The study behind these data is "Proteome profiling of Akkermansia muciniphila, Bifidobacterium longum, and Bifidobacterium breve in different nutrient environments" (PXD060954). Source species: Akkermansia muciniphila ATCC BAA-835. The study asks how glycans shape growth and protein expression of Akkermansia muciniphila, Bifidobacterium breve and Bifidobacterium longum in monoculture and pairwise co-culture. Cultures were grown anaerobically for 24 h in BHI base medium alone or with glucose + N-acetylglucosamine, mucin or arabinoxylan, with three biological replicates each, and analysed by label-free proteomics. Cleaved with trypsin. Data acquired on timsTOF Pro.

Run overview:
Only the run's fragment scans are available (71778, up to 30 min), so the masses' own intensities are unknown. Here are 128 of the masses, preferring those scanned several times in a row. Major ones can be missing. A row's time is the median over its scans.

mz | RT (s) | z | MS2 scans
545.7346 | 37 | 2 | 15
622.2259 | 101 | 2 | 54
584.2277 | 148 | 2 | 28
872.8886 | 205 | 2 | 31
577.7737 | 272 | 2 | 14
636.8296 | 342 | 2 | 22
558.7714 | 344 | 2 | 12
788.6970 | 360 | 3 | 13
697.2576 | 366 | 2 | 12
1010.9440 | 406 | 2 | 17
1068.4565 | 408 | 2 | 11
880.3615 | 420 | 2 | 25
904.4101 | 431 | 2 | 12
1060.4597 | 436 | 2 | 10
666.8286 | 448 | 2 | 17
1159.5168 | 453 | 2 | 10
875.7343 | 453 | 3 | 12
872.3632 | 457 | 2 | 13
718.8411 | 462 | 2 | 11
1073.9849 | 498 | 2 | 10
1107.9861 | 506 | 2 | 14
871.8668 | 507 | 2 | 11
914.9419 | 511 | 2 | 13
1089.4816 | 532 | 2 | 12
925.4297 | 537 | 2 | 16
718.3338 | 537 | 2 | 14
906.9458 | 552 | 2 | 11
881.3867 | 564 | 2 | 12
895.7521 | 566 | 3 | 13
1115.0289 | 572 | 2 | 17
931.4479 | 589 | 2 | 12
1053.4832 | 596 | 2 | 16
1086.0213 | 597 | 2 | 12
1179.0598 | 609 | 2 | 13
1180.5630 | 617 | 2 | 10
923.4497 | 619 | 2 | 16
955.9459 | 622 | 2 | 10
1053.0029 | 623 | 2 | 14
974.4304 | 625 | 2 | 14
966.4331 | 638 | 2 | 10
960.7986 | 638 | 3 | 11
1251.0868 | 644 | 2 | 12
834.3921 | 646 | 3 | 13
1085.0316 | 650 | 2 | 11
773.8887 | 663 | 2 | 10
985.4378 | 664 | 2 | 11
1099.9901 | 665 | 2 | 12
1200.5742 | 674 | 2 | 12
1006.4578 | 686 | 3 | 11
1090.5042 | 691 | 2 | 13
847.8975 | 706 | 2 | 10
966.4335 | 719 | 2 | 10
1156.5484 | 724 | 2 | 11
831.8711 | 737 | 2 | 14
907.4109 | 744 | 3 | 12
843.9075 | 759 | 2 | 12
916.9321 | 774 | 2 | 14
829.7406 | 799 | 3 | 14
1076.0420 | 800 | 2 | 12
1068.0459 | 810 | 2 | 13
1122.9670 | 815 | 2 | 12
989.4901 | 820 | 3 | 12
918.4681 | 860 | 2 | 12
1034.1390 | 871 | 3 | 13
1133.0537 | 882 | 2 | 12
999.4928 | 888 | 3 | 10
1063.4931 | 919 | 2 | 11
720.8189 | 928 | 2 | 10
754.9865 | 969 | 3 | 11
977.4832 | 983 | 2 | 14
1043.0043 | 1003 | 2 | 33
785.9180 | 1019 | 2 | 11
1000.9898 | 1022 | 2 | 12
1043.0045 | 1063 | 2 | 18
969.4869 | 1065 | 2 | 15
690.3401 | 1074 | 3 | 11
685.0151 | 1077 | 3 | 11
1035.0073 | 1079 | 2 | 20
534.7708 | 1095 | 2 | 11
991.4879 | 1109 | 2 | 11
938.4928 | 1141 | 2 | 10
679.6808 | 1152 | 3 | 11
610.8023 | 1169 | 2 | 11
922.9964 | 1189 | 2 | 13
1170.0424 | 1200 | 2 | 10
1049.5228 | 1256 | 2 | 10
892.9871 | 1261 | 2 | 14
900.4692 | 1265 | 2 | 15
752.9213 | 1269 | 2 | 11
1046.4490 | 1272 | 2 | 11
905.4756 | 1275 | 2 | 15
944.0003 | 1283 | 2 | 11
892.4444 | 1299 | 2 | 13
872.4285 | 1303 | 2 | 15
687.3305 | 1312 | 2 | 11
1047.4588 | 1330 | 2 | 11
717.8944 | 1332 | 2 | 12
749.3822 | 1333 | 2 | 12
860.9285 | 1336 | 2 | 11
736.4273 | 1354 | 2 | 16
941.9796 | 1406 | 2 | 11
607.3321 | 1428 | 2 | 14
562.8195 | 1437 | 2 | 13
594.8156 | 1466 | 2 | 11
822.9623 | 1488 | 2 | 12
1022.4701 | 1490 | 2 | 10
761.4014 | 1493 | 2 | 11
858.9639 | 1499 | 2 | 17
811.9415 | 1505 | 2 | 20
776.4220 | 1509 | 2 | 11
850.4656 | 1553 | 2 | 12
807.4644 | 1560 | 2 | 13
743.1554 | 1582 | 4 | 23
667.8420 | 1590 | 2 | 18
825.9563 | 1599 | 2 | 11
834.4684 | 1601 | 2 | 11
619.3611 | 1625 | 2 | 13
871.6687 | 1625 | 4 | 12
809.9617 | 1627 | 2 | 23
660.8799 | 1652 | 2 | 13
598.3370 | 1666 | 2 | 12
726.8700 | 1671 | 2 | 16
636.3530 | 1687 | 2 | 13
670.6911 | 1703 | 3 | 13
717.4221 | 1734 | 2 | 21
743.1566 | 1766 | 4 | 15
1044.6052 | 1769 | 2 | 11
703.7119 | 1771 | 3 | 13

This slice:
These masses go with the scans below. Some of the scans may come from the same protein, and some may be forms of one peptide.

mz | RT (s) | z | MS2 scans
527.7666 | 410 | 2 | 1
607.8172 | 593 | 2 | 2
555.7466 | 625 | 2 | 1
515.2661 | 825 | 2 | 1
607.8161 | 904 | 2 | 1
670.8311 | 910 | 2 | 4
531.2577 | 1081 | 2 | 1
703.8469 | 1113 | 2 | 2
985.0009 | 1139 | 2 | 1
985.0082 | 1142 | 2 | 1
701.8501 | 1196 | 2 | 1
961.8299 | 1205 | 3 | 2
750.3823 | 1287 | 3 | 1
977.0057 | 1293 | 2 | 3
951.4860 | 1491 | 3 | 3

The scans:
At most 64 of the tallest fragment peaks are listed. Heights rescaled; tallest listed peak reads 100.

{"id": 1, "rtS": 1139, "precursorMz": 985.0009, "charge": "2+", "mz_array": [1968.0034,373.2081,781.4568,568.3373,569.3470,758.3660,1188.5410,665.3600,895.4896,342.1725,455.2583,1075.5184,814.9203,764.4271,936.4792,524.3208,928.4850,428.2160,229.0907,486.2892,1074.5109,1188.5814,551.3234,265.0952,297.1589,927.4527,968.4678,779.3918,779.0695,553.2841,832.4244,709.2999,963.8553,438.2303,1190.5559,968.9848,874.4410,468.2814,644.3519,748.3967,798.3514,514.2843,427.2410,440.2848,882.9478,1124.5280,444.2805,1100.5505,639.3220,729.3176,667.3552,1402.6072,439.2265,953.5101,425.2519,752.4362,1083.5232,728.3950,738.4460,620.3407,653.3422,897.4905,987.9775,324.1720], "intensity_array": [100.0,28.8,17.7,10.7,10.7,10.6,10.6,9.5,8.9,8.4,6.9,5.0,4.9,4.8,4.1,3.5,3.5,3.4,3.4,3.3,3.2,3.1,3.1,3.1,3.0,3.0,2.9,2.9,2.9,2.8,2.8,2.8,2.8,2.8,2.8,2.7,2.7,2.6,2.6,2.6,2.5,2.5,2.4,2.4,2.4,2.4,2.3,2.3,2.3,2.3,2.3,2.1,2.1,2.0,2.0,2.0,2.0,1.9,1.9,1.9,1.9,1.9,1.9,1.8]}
Ion assignments:
- 373.2081: y3 +PEK
- 486.2892: y4 +I
- 644.3519: y6 +GT
- 1074.5109: y10
- 1188.5410: y11 +N
- 229.0907: b3 +GGN
- 342.1725: b4 +L
- 455.2583: b5 +L
- 568.3373: b6 +L
- 781.4568: b8 +NV
- 895.4896: b9 +N
- 468.2814: y4-H2O
- 324.1720: b4-H2O
- 438.2303: b5-NH3
- 551.3234: b6-NH3
- 665.3600: b7-NH3
- 764.4271: b8-NH3
- 440.2848: int(LLNV)
First choice: GGNLLLNVNPM[+15.9949]ADGTIPEK
Probability correct: 99%

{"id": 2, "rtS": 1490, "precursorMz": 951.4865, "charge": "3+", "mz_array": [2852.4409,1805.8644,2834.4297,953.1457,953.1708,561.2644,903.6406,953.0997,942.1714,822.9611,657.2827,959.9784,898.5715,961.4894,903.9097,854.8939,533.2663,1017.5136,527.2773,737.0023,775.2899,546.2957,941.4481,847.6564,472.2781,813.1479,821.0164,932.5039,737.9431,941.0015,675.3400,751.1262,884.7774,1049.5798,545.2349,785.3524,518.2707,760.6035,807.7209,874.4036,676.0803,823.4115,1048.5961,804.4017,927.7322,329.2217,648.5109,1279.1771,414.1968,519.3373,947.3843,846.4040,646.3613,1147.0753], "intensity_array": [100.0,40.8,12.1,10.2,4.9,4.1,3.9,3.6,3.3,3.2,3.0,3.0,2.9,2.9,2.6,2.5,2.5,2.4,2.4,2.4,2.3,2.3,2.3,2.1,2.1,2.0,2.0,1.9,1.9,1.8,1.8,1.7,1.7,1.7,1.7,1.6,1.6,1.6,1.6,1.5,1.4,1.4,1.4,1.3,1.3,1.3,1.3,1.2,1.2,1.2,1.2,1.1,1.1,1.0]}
Ion assignments:
- 846.4040: y8
- 1805.8644: y17
- 959.9784: y18++ +I
- 414.1968: b4
- 561.2644: b5 +F
- 533.2663: a5
- 2852.4409: precursor
First choice: QGDIFIFLIPPPDKEPAQPPSEGTMK
Probability correct: 60%

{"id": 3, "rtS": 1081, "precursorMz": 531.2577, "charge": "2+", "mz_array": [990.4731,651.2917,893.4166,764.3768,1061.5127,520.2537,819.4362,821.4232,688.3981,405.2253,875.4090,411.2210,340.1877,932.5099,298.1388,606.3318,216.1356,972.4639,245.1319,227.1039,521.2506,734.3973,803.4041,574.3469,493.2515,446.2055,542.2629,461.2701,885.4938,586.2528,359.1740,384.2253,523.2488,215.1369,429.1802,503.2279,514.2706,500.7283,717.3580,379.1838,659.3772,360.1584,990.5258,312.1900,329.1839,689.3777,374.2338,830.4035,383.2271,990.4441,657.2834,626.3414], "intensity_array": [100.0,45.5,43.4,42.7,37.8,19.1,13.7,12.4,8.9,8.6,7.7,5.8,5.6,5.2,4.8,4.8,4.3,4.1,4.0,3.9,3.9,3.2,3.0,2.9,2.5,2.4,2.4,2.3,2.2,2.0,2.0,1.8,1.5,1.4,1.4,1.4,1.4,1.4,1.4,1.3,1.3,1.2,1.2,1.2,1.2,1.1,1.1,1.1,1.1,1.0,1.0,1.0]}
Ion assignments:
- 405.2253: y3 +MVR
- 520.2537: y4 +D
- 651.2917: y5 +M
- 764.3768: y6 +L
- 893.4166: y7 +E
- 990.4731: y8 +P
- 298.1388: b3 +APE
- 411.2210: b4 +L
- 542.2629: b5 +M
- 657.2834: b6 +D
- 503.2279: y4-NH3
- 875.4090: y7-H2O
- 972.4639: y8-H2O
- 383.2271: a4
- 514.2706: a5
- 1061.5127: precursor
- 227.1039: int(PE)
- 245.1319: int(LM)
- 340.1877: int(PEL)
- 360.1584: int(LMD)
- 586.2528: int(PELMD)
First choice: APELMDMVR
Probability correct: 99%

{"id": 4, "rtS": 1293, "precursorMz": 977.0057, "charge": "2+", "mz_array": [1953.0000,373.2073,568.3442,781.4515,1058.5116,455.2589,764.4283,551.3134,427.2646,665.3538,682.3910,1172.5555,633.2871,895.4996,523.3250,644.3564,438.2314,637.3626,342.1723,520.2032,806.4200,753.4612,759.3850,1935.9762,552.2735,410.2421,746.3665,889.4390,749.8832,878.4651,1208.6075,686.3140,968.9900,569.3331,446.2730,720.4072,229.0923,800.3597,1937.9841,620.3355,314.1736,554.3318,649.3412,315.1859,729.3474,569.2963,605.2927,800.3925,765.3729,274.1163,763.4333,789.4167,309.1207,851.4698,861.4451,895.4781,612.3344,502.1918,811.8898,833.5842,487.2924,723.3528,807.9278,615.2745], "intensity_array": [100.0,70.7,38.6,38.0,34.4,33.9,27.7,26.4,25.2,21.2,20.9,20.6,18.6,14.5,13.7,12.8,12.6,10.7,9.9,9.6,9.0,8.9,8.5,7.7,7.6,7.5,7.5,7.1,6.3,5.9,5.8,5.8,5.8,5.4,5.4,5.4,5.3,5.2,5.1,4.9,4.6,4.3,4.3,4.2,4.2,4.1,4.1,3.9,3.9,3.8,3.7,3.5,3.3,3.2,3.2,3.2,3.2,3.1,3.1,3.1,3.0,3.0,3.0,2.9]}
Relative to scan 1, this peptide measures about 15.99 Da lighter. Shared peaks include scan 1's b3, b4, b5, b6, b8, b9, y3 and y6. Shifted by that mass: that scan's y10 to 1058.5116, y11 to 1172.5555.
Ion assignments:
- 373.2073: y3 +PEK
- 644.3564: y6 +GTI
- 759.3850: y7 +D
- 1058.5116: y10 +PMA
- 1172.5555: y11 +N
- 749.8832: y14++ +LNV
- 806.4200: y15++ +L
- 229.0923: b3 +GGN
- 342.1723: b4 +L
- 455.2589: b5 +L
- 568.3442: b6 +L
- 682.3910: b7 +N
- 781.4515: b8 +V
- 895.4996: b9 +N
- 569.3331: y5-H2O
- 438.2314: b5-NH3
- 551.3134: b6-NH3
- 665.3538: b7-NH3
- 763.4333: b8-H2O
- 764.4283: b8-NH3
- 878.4651: b9-NH3
- 427.2646: a5
- 753.4612: a8
- 1953.0000: precursor
First choice: GGNLLLNVNPMADGTIPEK
Probability correct: 99%

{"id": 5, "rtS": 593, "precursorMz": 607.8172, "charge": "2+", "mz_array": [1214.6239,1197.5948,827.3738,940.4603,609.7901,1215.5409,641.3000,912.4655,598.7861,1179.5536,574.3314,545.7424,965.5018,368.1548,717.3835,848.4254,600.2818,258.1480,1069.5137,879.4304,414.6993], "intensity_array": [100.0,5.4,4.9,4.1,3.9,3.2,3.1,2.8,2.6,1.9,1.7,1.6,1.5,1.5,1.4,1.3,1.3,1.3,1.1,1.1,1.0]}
Ion assignments:
- 574.3314: y4
- 641.3000: b7
- 827.3738: b8 +W
- 940.4603: b9 +I
- 258.1480: y2-NH3
- 912.4655: a9
- 1214.6239: precursor
First choice: GRPGGSEWIQK
Probability correct: 90%

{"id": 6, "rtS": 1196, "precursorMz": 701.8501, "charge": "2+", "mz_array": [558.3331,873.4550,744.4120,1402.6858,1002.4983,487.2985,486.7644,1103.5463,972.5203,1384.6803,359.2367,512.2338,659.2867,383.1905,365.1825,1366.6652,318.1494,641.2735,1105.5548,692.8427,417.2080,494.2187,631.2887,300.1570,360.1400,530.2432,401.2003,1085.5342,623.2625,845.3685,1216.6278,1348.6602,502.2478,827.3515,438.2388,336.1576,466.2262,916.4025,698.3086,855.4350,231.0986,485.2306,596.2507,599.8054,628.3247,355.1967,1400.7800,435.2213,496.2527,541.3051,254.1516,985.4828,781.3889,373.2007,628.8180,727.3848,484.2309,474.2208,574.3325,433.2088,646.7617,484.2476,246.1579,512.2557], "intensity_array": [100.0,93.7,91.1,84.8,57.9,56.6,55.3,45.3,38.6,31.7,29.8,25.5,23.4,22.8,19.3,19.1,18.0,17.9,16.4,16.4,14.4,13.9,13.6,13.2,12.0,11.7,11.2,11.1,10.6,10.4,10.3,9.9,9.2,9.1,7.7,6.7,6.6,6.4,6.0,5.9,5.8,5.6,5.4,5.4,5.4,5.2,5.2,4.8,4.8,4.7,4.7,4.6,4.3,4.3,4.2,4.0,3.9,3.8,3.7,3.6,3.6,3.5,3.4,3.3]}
Ion assignments:
- 246.1579: y2 +AR
- 359.2367: y3 +L
- 487.2985: y4 +Q
- 558.3331: y5 +A
- 744.4120: y6 +W
- 873.4550: y7 +E
- 1002.4983: y8 +E
- 1103.5463: y9 +T
- 1216.6278: y10 +L
- 300.1570: b3 +EGL
- 401.2003: b4 +T
- 530.2432: b5 +E
- 659.2867: b6 +E
- 845.3685: b7 +W
- 916.4025: b8 +A
- 541.3051: y5-NH3
- 727.3848: y6-NH3
- 855.4350: y7-H2O
- 985.4828: y8-NH3
- 1085.5342: y9-H2O
- 599.8054: y10-H2O++
- 628.3247: y11-H2O++
- 628.8180: y11-NH3++
- 383.1905: b4-H2O
- 512.2338: b5-H2O
- 641.2735: b6-H2O
- 827.3515: b7-H2O
- 502.2478: a5
- 631.2887: a6
- 692.8427: precursor-H2O++
- 1402.6858: precursor
- 231.0986: int(TE)
- 360.1400: int(TEE)
First choice: EGLTEEWAQLAR
Probability correct: 99%

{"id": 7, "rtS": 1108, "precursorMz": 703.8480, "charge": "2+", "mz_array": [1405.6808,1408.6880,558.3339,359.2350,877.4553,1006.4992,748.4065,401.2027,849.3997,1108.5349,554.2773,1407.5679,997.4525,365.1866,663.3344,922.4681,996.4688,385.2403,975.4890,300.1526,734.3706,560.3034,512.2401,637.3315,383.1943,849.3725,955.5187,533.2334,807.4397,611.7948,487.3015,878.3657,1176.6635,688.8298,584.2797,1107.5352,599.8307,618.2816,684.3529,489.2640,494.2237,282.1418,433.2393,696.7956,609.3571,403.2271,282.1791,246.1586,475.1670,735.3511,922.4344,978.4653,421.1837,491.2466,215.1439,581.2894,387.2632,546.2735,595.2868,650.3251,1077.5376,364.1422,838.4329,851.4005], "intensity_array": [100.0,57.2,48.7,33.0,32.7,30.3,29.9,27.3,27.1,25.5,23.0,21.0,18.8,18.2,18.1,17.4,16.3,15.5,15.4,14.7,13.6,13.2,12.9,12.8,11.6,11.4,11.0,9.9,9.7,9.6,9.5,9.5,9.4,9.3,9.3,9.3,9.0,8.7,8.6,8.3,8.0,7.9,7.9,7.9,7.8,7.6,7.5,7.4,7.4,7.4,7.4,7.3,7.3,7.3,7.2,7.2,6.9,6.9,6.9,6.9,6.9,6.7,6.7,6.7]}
Compared with scan 6, this peptide measures about 4.00 Da heavier. Recurring here: scan 6's b3, b4, y2, y3, y4 and y5. Moved by the same mass: that scan's b7 to 849.3725, y6 to 748.4065, y7 to 877.4553, y8 to 1006.4992, y9 to 1107.5352.
Ion assignments:
- 246.1586: y2 +AR
- 359.2350: y3 +L
- 487.3015: y4 +Q
- 558.3339: y5 +A
- 748.4065: y6 +W[+3.9949]
- 877.4553: y7 +E
- 1006.4992: y8 +E
- 1107.5352: y9 +T
- 554.2773: y9++
- 300.1526: b3 +EGL
- 401.2027: b4 +T
- 849.3725: b7 +EEW[+3.9949]
- 282.1418: b3-H2O
- 383.1943: b4-H2O
- 512.2401: b5-H2O
First choice: EGLTEEW[+3.9949]AQLAR
Probability correct: 90%

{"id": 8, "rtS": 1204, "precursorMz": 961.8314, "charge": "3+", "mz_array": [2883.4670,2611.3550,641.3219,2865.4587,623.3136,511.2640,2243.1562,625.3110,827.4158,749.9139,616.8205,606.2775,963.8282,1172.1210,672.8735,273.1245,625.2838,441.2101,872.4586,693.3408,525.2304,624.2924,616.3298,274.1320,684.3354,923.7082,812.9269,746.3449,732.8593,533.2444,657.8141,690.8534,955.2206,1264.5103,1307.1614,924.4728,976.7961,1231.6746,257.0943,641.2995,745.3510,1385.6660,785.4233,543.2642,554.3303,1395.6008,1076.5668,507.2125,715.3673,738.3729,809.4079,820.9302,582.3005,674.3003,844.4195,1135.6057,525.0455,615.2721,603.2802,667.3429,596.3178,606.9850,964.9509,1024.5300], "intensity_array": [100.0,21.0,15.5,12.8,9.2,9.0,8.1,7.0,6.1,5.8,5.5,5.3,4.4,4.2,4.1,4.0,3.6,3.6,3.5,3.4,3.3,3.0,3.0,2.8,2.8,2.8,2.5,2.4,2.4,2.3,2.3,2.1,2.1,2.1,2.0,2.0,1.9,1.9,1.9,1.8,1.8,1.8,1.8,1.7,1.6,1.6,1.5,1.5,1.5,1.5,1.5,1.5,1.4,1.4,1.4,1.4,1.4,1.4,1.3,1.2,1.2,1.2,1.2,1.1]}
Ion assignments:
- 924.4728: y9
- 511.2640: y10++ +P
- 1231.6746: y12 +PL
- 616.3298: y12++
- 672.8735: y13++ +L
- 749.9139: y15++ +PG
- 785.4233: y16++ +A
- 2243.1562: y23
- 2611.3550: y27
- 273.1245: b3 +QGS
- 441.2101: b5 +PA
- 641.3219: b7 +TV
- 738.3729: b8 +P
- 809.4079: b9 +A
- 1385.6660: b15
- 525.2304: b6-NH3
- 623.3136: b7-H2O
- 624.2924: b7-NH3
- 2883.4670: precursor
- 603.2802: int(PAEFSA)
First choice: QGSPATVPAEFSAAAPGLPLPADANHAAVR
Probability correct: 90%

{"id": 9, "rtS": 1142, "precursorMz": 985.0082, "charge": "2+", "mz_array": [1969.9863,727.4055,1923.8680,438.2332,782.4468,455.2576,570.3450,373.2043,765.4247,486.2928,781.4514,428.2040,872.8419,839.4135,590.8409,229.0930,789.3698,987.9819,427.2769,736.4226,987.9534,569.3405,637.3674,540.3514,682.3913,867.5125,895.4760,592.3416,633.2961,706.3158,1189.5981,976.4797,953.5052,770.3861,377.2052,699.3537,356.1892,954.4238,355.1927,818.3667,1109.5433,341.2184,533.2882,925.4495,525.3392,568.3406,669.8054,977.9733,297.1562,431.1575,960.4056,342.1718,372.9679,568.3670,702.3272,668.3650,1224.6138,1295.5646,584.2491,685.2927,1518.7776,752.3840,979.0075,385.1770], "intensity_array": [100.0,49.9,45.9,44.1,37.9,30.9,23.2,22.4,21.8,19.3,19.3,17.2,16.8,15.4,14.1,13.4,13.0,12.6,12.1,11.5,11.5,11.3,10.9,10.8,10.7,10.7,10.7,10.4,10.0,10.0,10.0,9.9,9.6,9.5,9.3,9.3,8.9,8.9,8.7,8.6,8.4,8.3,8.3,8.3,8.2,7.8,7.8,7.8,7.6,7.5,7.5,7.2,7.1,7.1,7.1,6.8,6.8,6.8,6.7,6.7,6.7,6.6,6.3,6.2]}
The same precursor as scan 1 and at about the same time. Recurring here: scan 1's b3, b4, b5, b6, b8, b9, y3 and y4.
Ion assignments:
- 373.2043: y3 +PEK
- 486.2928: y4 +I
- 229.0930: b3 +GGN
- 342.1718: b4 +L
- 455.2576: b5 +L
- 568.3406: b6 +L
- 682.3913: b7 +N
- 781.4514: b8 +V
- 895.4760: b9 +N
- 355.1927: y3-H2O
- 569.3405: y5-H2O
- 438.2332: b5-NH3
- 976.4797: precursor-NH3++
- 341.2184: int(NLL)
- 431.1575: int(PM[+15.9949]AD)
First choice: GGNLLLNVNPM[+15.9949]ADGTIPEK
Probability correct: 90%

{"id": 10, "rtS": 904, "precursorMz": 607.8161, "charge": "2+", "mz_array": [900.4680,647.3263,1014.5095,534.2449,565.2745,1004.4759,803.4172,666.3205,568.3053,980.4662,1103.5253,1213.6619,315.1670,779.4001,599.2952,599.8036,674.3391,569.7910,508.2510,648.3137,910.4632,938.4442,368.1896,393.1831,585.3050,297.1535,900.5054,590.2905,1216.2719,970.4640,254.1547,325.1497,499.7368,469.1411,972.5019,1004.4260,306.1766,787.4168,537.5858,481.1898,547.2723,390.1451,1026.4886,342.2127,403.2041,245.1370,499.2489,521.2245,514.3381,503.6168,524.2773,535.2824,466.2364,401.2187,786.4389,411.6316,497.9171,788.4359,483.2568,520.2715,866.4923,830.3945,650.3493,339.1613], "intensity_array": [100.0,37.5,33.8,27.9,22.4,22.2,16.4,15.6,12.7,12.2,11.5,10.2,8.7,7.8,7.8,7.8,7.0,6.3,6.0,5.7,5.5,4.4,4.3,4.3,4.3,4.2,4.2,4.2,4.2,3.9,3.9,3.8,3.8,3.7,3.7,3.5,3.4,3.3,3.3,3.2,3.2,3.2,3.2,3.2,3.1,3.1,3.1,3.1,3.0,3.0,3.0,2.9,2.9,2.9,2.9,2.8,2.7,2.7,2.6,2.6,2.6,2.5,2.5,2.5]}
Ion assignments:
- 403.2041: y3 +NNR
- 534.2449: y4 +M
- 647.3263: y5 +I
- 803.4172: y7 +GV
- 900.4680: y8 +P
- 1014.5095: y9 +N
- 315.1670: b3 +SIN
- 568.3053: b6 +PGV
- 499.2489: y9-NH3++
- 297.1535: b3-H2O
- 368.1896: int(NPGV)
- 401.2187: int(GVIM)
First choice: SINPGVIMNNR
Probability correct: 99%

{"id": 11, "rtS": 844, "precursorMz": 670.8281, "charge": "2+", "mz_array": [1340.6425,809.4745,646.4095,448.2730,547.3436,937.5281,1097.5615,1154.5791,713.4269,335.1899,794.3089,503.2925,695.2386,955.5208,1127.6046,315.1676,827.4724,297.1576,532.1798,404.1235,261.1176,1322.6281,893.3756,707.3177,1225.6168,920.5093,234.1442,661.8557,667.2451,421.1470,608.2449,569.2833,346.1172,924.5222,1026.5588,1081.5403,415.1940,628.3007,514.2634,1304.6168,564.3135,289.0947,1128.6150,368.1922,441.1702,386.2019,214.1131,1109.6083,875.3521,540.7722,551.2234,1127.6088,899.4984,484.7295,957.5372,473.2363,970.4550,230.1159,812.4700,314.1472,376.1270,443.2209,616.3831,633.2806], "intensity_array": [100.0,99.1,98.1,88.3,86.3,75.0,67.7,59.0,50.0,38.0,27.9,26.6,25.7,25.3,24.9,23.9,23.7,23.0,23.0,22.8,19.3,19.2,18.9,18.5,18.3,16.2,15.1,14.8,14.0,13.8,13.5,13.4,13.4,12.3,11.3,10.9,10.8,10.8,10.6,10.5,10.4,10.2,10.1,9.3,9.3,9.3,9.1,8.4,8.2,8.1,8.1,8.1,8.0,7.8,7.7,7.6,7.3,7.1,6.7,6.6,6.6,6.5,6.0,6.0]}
Ion assignments:
- 234.1442: y2 +SK
- 335.1899: y3 +T
- 448.2730: y4 +L
- 547.3436: y5 +V
- 646.4095: y6 +V
- 809.4745: y7 +Y
- 937.5281: y8 +Q
- 1097.5615: y9 +C[+57.0215]
- 1154.5791: y10 +G
- 1225.6168: y11 +A
- 404.1235: b4
- 532.1798: b5 +Q
- 695.2386: b6 +Y
- 794.3089: b7 +V
- 893.3756: b8 +V
- 920.5093: y8-NH3
- 540.7722: y9-NH3++
- 569.2833: y10-NH3++
- 376.1270: a4
- 667.2451: a6
- 1340.6425: precursor
- 289.0947: int(C[+57.0215]Q)
- 346.1172: int(GC[+57.0215]Q)
- 551.2234: int(C[+57.0215]QYV)
First choice: DAGC[+57.0215]QYVVLTSK
Probability correct: 99%
Likely interfering peptide: NVTAGANPISLQR/2 at m/z 670.86, with b4 386.2019, b5 443.2209, y4 503.2925, b7 628.3007, y6 713.4269, y7 827.4724, y9 955.5208, y10 1026.5588, y11 1127.6088

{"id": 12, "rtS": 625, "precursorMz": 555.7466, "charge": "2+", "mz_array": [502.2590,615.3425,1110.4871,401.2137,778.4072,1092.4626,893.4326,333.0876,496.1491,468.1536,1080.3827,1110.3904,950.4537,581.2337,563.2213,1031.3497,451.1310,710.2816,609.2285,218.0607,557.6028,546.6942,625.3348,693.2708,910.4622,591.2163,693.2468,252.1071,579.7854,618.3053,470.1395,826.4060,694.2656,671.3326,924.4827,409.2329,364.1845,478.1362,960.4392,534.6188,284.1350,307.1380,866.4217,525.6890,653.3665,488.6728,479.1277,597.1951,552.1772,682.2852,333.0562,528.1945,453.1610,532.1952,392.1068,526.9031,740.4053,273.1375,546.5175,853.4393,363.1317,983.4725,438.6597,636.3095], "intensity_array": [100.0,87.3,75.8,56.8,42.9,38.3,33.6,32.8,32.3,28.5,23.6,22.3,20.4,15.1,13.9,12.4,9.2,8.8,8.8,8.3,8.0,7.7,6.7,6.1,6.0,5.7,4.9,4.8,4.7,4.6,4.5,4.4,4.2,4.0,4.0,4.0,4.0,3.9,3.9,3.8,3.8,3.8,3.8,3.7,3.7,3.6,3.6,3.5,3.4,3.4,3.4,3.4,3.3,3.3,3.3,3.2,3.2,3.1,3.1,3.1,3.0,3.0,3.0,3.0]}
Ion assignments:
- 401.2137: y3 +PER
- 502.2590: y4 +T
- 615.3425: y5 +I
- 778.4072: y6 +Y
- 893.4326: y7 +D
- 950.4537: y8 +G
- 218.0607: b2 +C[+57.0215]G
- 333.0876: b3 +D
- 496.1491: b4 +Y
- 609.2285: b5 +I
- 710.2816: b6 +T
- 478.1362: b4-H2O
- 591.2163: b5-H2O
- 468.1536: a4
- 581.2337: a5
- 682.2852: a6
- 1110.4871: precursor
First choice: C[+57.0215]GDYITPER
Probability correct: 99%

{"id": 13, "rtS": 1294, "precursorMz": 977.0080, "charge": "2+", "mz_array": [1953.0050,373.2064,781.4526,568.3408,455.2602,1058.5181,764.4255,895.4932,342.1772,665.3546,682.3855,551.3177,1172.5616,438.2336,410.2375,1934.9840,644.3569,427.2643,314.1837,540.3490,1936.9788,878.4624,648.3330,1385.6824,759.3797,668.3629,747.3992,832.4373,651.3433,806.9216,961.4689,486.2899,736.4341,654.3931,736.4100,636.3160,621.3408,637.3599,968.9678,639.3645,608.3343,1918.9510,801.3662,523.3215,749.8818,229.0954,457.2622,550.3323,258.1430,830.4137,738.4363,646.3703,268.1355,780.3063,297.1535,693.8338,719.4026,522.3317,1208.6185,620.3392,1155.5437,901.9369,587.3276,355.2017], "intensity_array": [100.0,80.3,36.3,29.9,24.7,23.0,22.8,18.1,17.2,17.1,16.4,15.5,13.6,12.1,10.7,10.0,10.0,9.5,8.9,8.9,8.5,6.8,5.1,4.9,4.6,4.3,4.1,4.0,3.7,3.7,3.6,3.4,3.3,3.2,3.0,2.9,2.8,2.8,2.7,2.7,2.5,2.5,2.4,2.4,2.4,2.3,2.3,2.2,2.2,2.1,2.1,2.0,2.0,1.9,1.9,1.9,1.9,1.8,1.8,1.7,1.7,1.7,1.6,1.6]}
Same precursor as scan 4 and at about the same time. The peaks in common include scan 4's b8, b9, y3, y6, y7, y10, y11 and y14++.
Ion assignments:
- 373.2064: y3 +PEK
- 486.2899: y4 +I
- 644.3569: y6 +GT
- 759.3797: y7 +D
- 830.4137: y8 +A
- 961.4689: y9 +M
- 1058.5181: y10 +P
- 1172.5616: y11 +N
- 636.3160: y12++ +V
- 1385.6824: y13 +N
- 749.8818: y14++ +L
- 229.0954: b3 +GGN
- 342.1772: b4 +L
- 455.2602: b5 +L
- 568.3408: b6 +L
- 682.3855: b7 +N
- 781.4526: b8 +V
- 895.4932: b9 +N
- 258.1430: y2-H2O
- 355.2017: y3-H2O
- 1155.5437: y11-NH3
- 438.2336: b5-NH3
- 550.3323: b6-H2O
- 551.3177: b6-NH3
- 665.3546: b7-NH3
- 764.4255: b8-NH3
- 878.4624: b9-NH3
- 314.1837: a4
- 427.2643: a5
- 540.3490: a6
- 654.3931: a7
- 1953.0050: precursor
First choice: GGNLLLNVNPMADGTIPEK
Probability correct: 99%

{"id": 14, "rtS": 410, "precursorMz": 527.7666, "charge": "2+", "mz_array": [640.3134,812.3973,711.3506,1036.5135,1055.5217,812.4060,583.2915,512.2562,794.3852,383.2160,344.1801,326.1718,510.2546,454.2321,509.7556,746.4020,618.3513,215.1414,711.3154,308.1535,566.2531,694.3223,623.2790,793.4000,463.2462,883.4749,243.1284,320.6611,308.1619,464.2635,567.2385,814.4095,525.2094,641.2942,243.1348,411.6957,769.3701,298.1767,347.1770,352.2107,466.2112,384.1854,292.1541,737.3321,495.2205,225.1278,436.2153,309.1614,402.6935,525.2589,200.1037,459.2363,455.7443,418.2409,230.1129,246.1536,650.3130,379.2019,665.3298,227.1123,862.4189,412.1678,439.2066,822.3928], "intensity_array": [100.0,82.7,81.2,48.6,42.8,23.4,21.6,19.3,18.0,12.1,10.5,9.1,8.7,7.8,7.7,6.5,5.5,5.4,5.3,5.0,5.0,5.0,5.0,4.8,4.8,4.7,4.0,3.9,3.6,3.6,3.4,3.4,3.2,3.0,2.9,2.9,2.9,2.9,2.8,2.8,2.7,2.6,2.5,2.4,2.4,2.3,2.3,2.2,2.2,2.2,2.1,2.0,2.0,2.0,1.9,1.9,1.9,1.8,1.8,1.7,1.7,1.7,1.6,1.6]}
Ion assignments:
- 246.1536: y2 +AR
- 383.2160: y3 +H
- 512.2562: y4 +E
- 583.2915: y5 +A
- 292.1541: y5++
- 640.3134: y6 +G
- 320.6611: y6++
- 711.3506: y7 +A
- 812.3973: y8 +T
- 463.2462: y9++ +L
- 243.1348: b2 +EL
- 344.1801: b3 +T
- 694.3223: y7-NH3
- 347.1770: y7-H2O++
- 794.3852: y8-H2O
- 326.1718: b3-H2O
- 454.2321: b5-H2O
- 525.2589: b6-H2O
- 215.1414: a2
- 200.1037: int(AGA)
- 230.1129: int(TAG)
First choice: ELTAGAEHAR
Probability correct: 99%

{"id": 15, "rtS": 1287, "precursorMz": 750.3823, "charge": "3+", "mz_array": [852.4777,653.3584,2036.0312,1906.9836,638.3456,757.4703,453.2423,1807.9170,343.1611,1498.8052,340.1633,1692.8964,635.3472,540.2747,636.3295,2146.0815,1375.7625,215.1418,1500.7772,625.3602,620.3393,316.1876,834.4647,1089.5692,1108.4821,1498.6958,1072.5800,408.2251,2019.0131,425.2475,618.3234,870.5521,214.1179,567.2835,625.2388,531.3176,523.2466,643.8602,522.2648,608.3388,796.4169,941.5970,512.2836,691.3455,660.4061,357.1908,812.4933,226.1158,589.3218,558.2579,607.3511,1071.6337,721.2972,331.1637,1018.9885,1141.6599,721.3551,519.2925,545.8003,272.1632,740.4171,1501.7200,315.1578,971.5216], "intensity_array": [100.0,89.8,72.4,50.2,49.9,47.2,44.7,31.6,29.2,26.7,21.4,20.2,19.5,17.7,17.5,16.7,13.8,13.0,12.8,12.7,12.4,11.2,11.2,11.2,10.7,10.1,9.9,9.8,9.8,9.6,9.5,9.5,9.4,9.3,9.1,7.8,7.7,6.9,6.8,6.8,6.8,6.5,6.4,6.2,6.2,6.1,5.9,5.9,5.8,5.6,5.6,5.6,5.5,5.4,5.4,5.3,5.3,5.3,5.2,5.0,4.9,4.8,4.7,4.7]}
Ion assignments:
- 660.4061: y5
- 757.4703: y6 +P
- 870.5521: y7 +L
- 941.5970: y8 +A
- 1141.6599: y10 +AE
- 1375.7625: y12 +YA
- 796.4169: y14++ +DT
- 1692.8964: y15 +T
- 1807.9170: y16 +D
- 1906.9836: y17 +V
- 636.3295: y17+++
- 2036.0312: y18 +E
- 214.1179: b2 +NV
- 343.1611: b3 +E
- 1108.4821: b10
- 2019.0131: y18-NH3
First choice: NVEVDTDTYAAEALPLFKPR
Probability correct: 99%

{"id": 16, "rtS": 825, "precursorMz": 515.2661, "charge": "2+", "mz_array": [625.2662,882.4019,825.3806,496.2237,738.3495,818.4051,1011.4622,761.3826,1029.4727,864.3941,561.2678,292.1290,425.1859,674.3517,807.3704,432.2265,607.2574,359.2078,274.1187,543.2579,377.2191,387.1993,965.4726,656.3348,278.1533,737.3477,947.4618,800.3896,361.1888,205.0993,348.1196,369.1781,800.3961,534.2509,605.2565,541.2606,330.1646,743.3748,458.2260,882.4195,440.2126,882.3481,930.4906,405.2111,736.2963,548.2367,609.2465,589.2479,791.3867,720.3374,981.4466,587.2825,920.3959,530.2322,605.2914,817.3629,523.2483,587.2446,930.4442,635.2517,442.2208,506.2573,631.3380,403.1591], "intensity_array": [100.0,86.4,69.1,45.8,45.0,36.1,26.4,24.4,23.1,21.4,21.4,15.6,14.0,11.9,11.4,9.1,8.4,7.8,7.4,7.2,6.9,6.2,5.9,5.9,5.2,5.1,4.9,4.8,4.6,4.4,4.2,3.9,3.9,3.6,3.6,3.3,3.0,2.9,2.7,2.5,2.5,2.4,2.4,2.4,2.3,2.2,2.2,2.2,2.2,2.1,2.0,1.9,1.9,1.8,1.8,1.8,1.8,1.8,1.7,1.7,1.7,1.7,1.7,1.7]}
Ion assignments: none made
First choice: unidentified
Part of the spectrum fits: FGSLEAM[+15.9949]MK/2 at m/z 515.24, with b2 205.0993, y2 278.1533, b3 292.1290, b4 405.2111, y3 425.1859, y4 496.2237, b6 605.2914, y5 625.2662, y6 738.3495, y7 825.3806, y8 882.4019

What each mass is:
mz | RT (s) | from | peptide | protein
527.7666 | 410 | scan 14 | ELTAGAEHAR | alpha-L-fucosidase (B2UL68)
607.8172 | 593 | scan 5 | GRPGGSEWIQK | alpha-L-fucosidase (B2UL68)
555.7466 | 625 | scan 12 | C[+57.0215]GDYITPER | alpha-L-fucosidase (B2UL68)
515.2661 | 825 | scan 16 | not assigned | -
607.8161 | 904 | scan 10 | SINPGVIMNNR | alpha-L-fucosidase (B2UL68)
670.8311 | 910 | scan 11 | DAGC[+57.0215]QYVVLTSK | alpha-L-fucosidase (B2UL68)
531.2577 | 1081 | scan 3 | APELMDMVR | alpha-L-fucosidase (B2UL68)
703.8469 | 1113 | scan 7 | EGLTEEW[+3.9949]AQLAR | alpha-L-fucosidase (B2UL68)
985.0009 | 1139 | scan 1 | GGNLLLNVNPM[+15.9949]ADGTIPEK | alpha-L-fucosidase (B2UL68)
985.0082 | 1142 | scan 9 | GGNLLLNVNPM[+15.9949]ADGTIPEK | alpha-L-fucosidase (B2UL68)
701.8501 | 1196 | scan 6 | EGLTEEWAQLAR | alpha-L-fucosidase (B2UL68)
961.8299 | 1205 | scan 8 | QGSPATVPAEFSAAAPGLPLPADANHAAVR | alpha-L-fucosidase (B2UL68)
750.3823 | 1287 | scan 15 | NVEVDTDTYAAEALPLFKPR | alpha-L-fucosidase (B2UL68)
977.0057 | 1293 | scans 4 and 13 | GGNLLLNVNPMADGTIPEK | alpha-L-fucosidase (B2UL68)
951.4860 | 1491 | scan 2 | QGDIFIFLIPPPDKEPAQPPSEGTMK (uncertain) | alpha-L-fucosidase (B2UL68), if the peptide is right

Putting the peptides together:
- Scans 1, 3, 4, 5, 6, 7, 8, 9, 10, 11, 12, 13, 14 and 15: 10 peptides of alpha-L-fucosidase (Amuc_0010, B2UL68). These scans cover residues 52-81, 117-171, 293-312, 331-339, 387-405 and 468-477 of its 538 residues. Scan 2 may belong here too.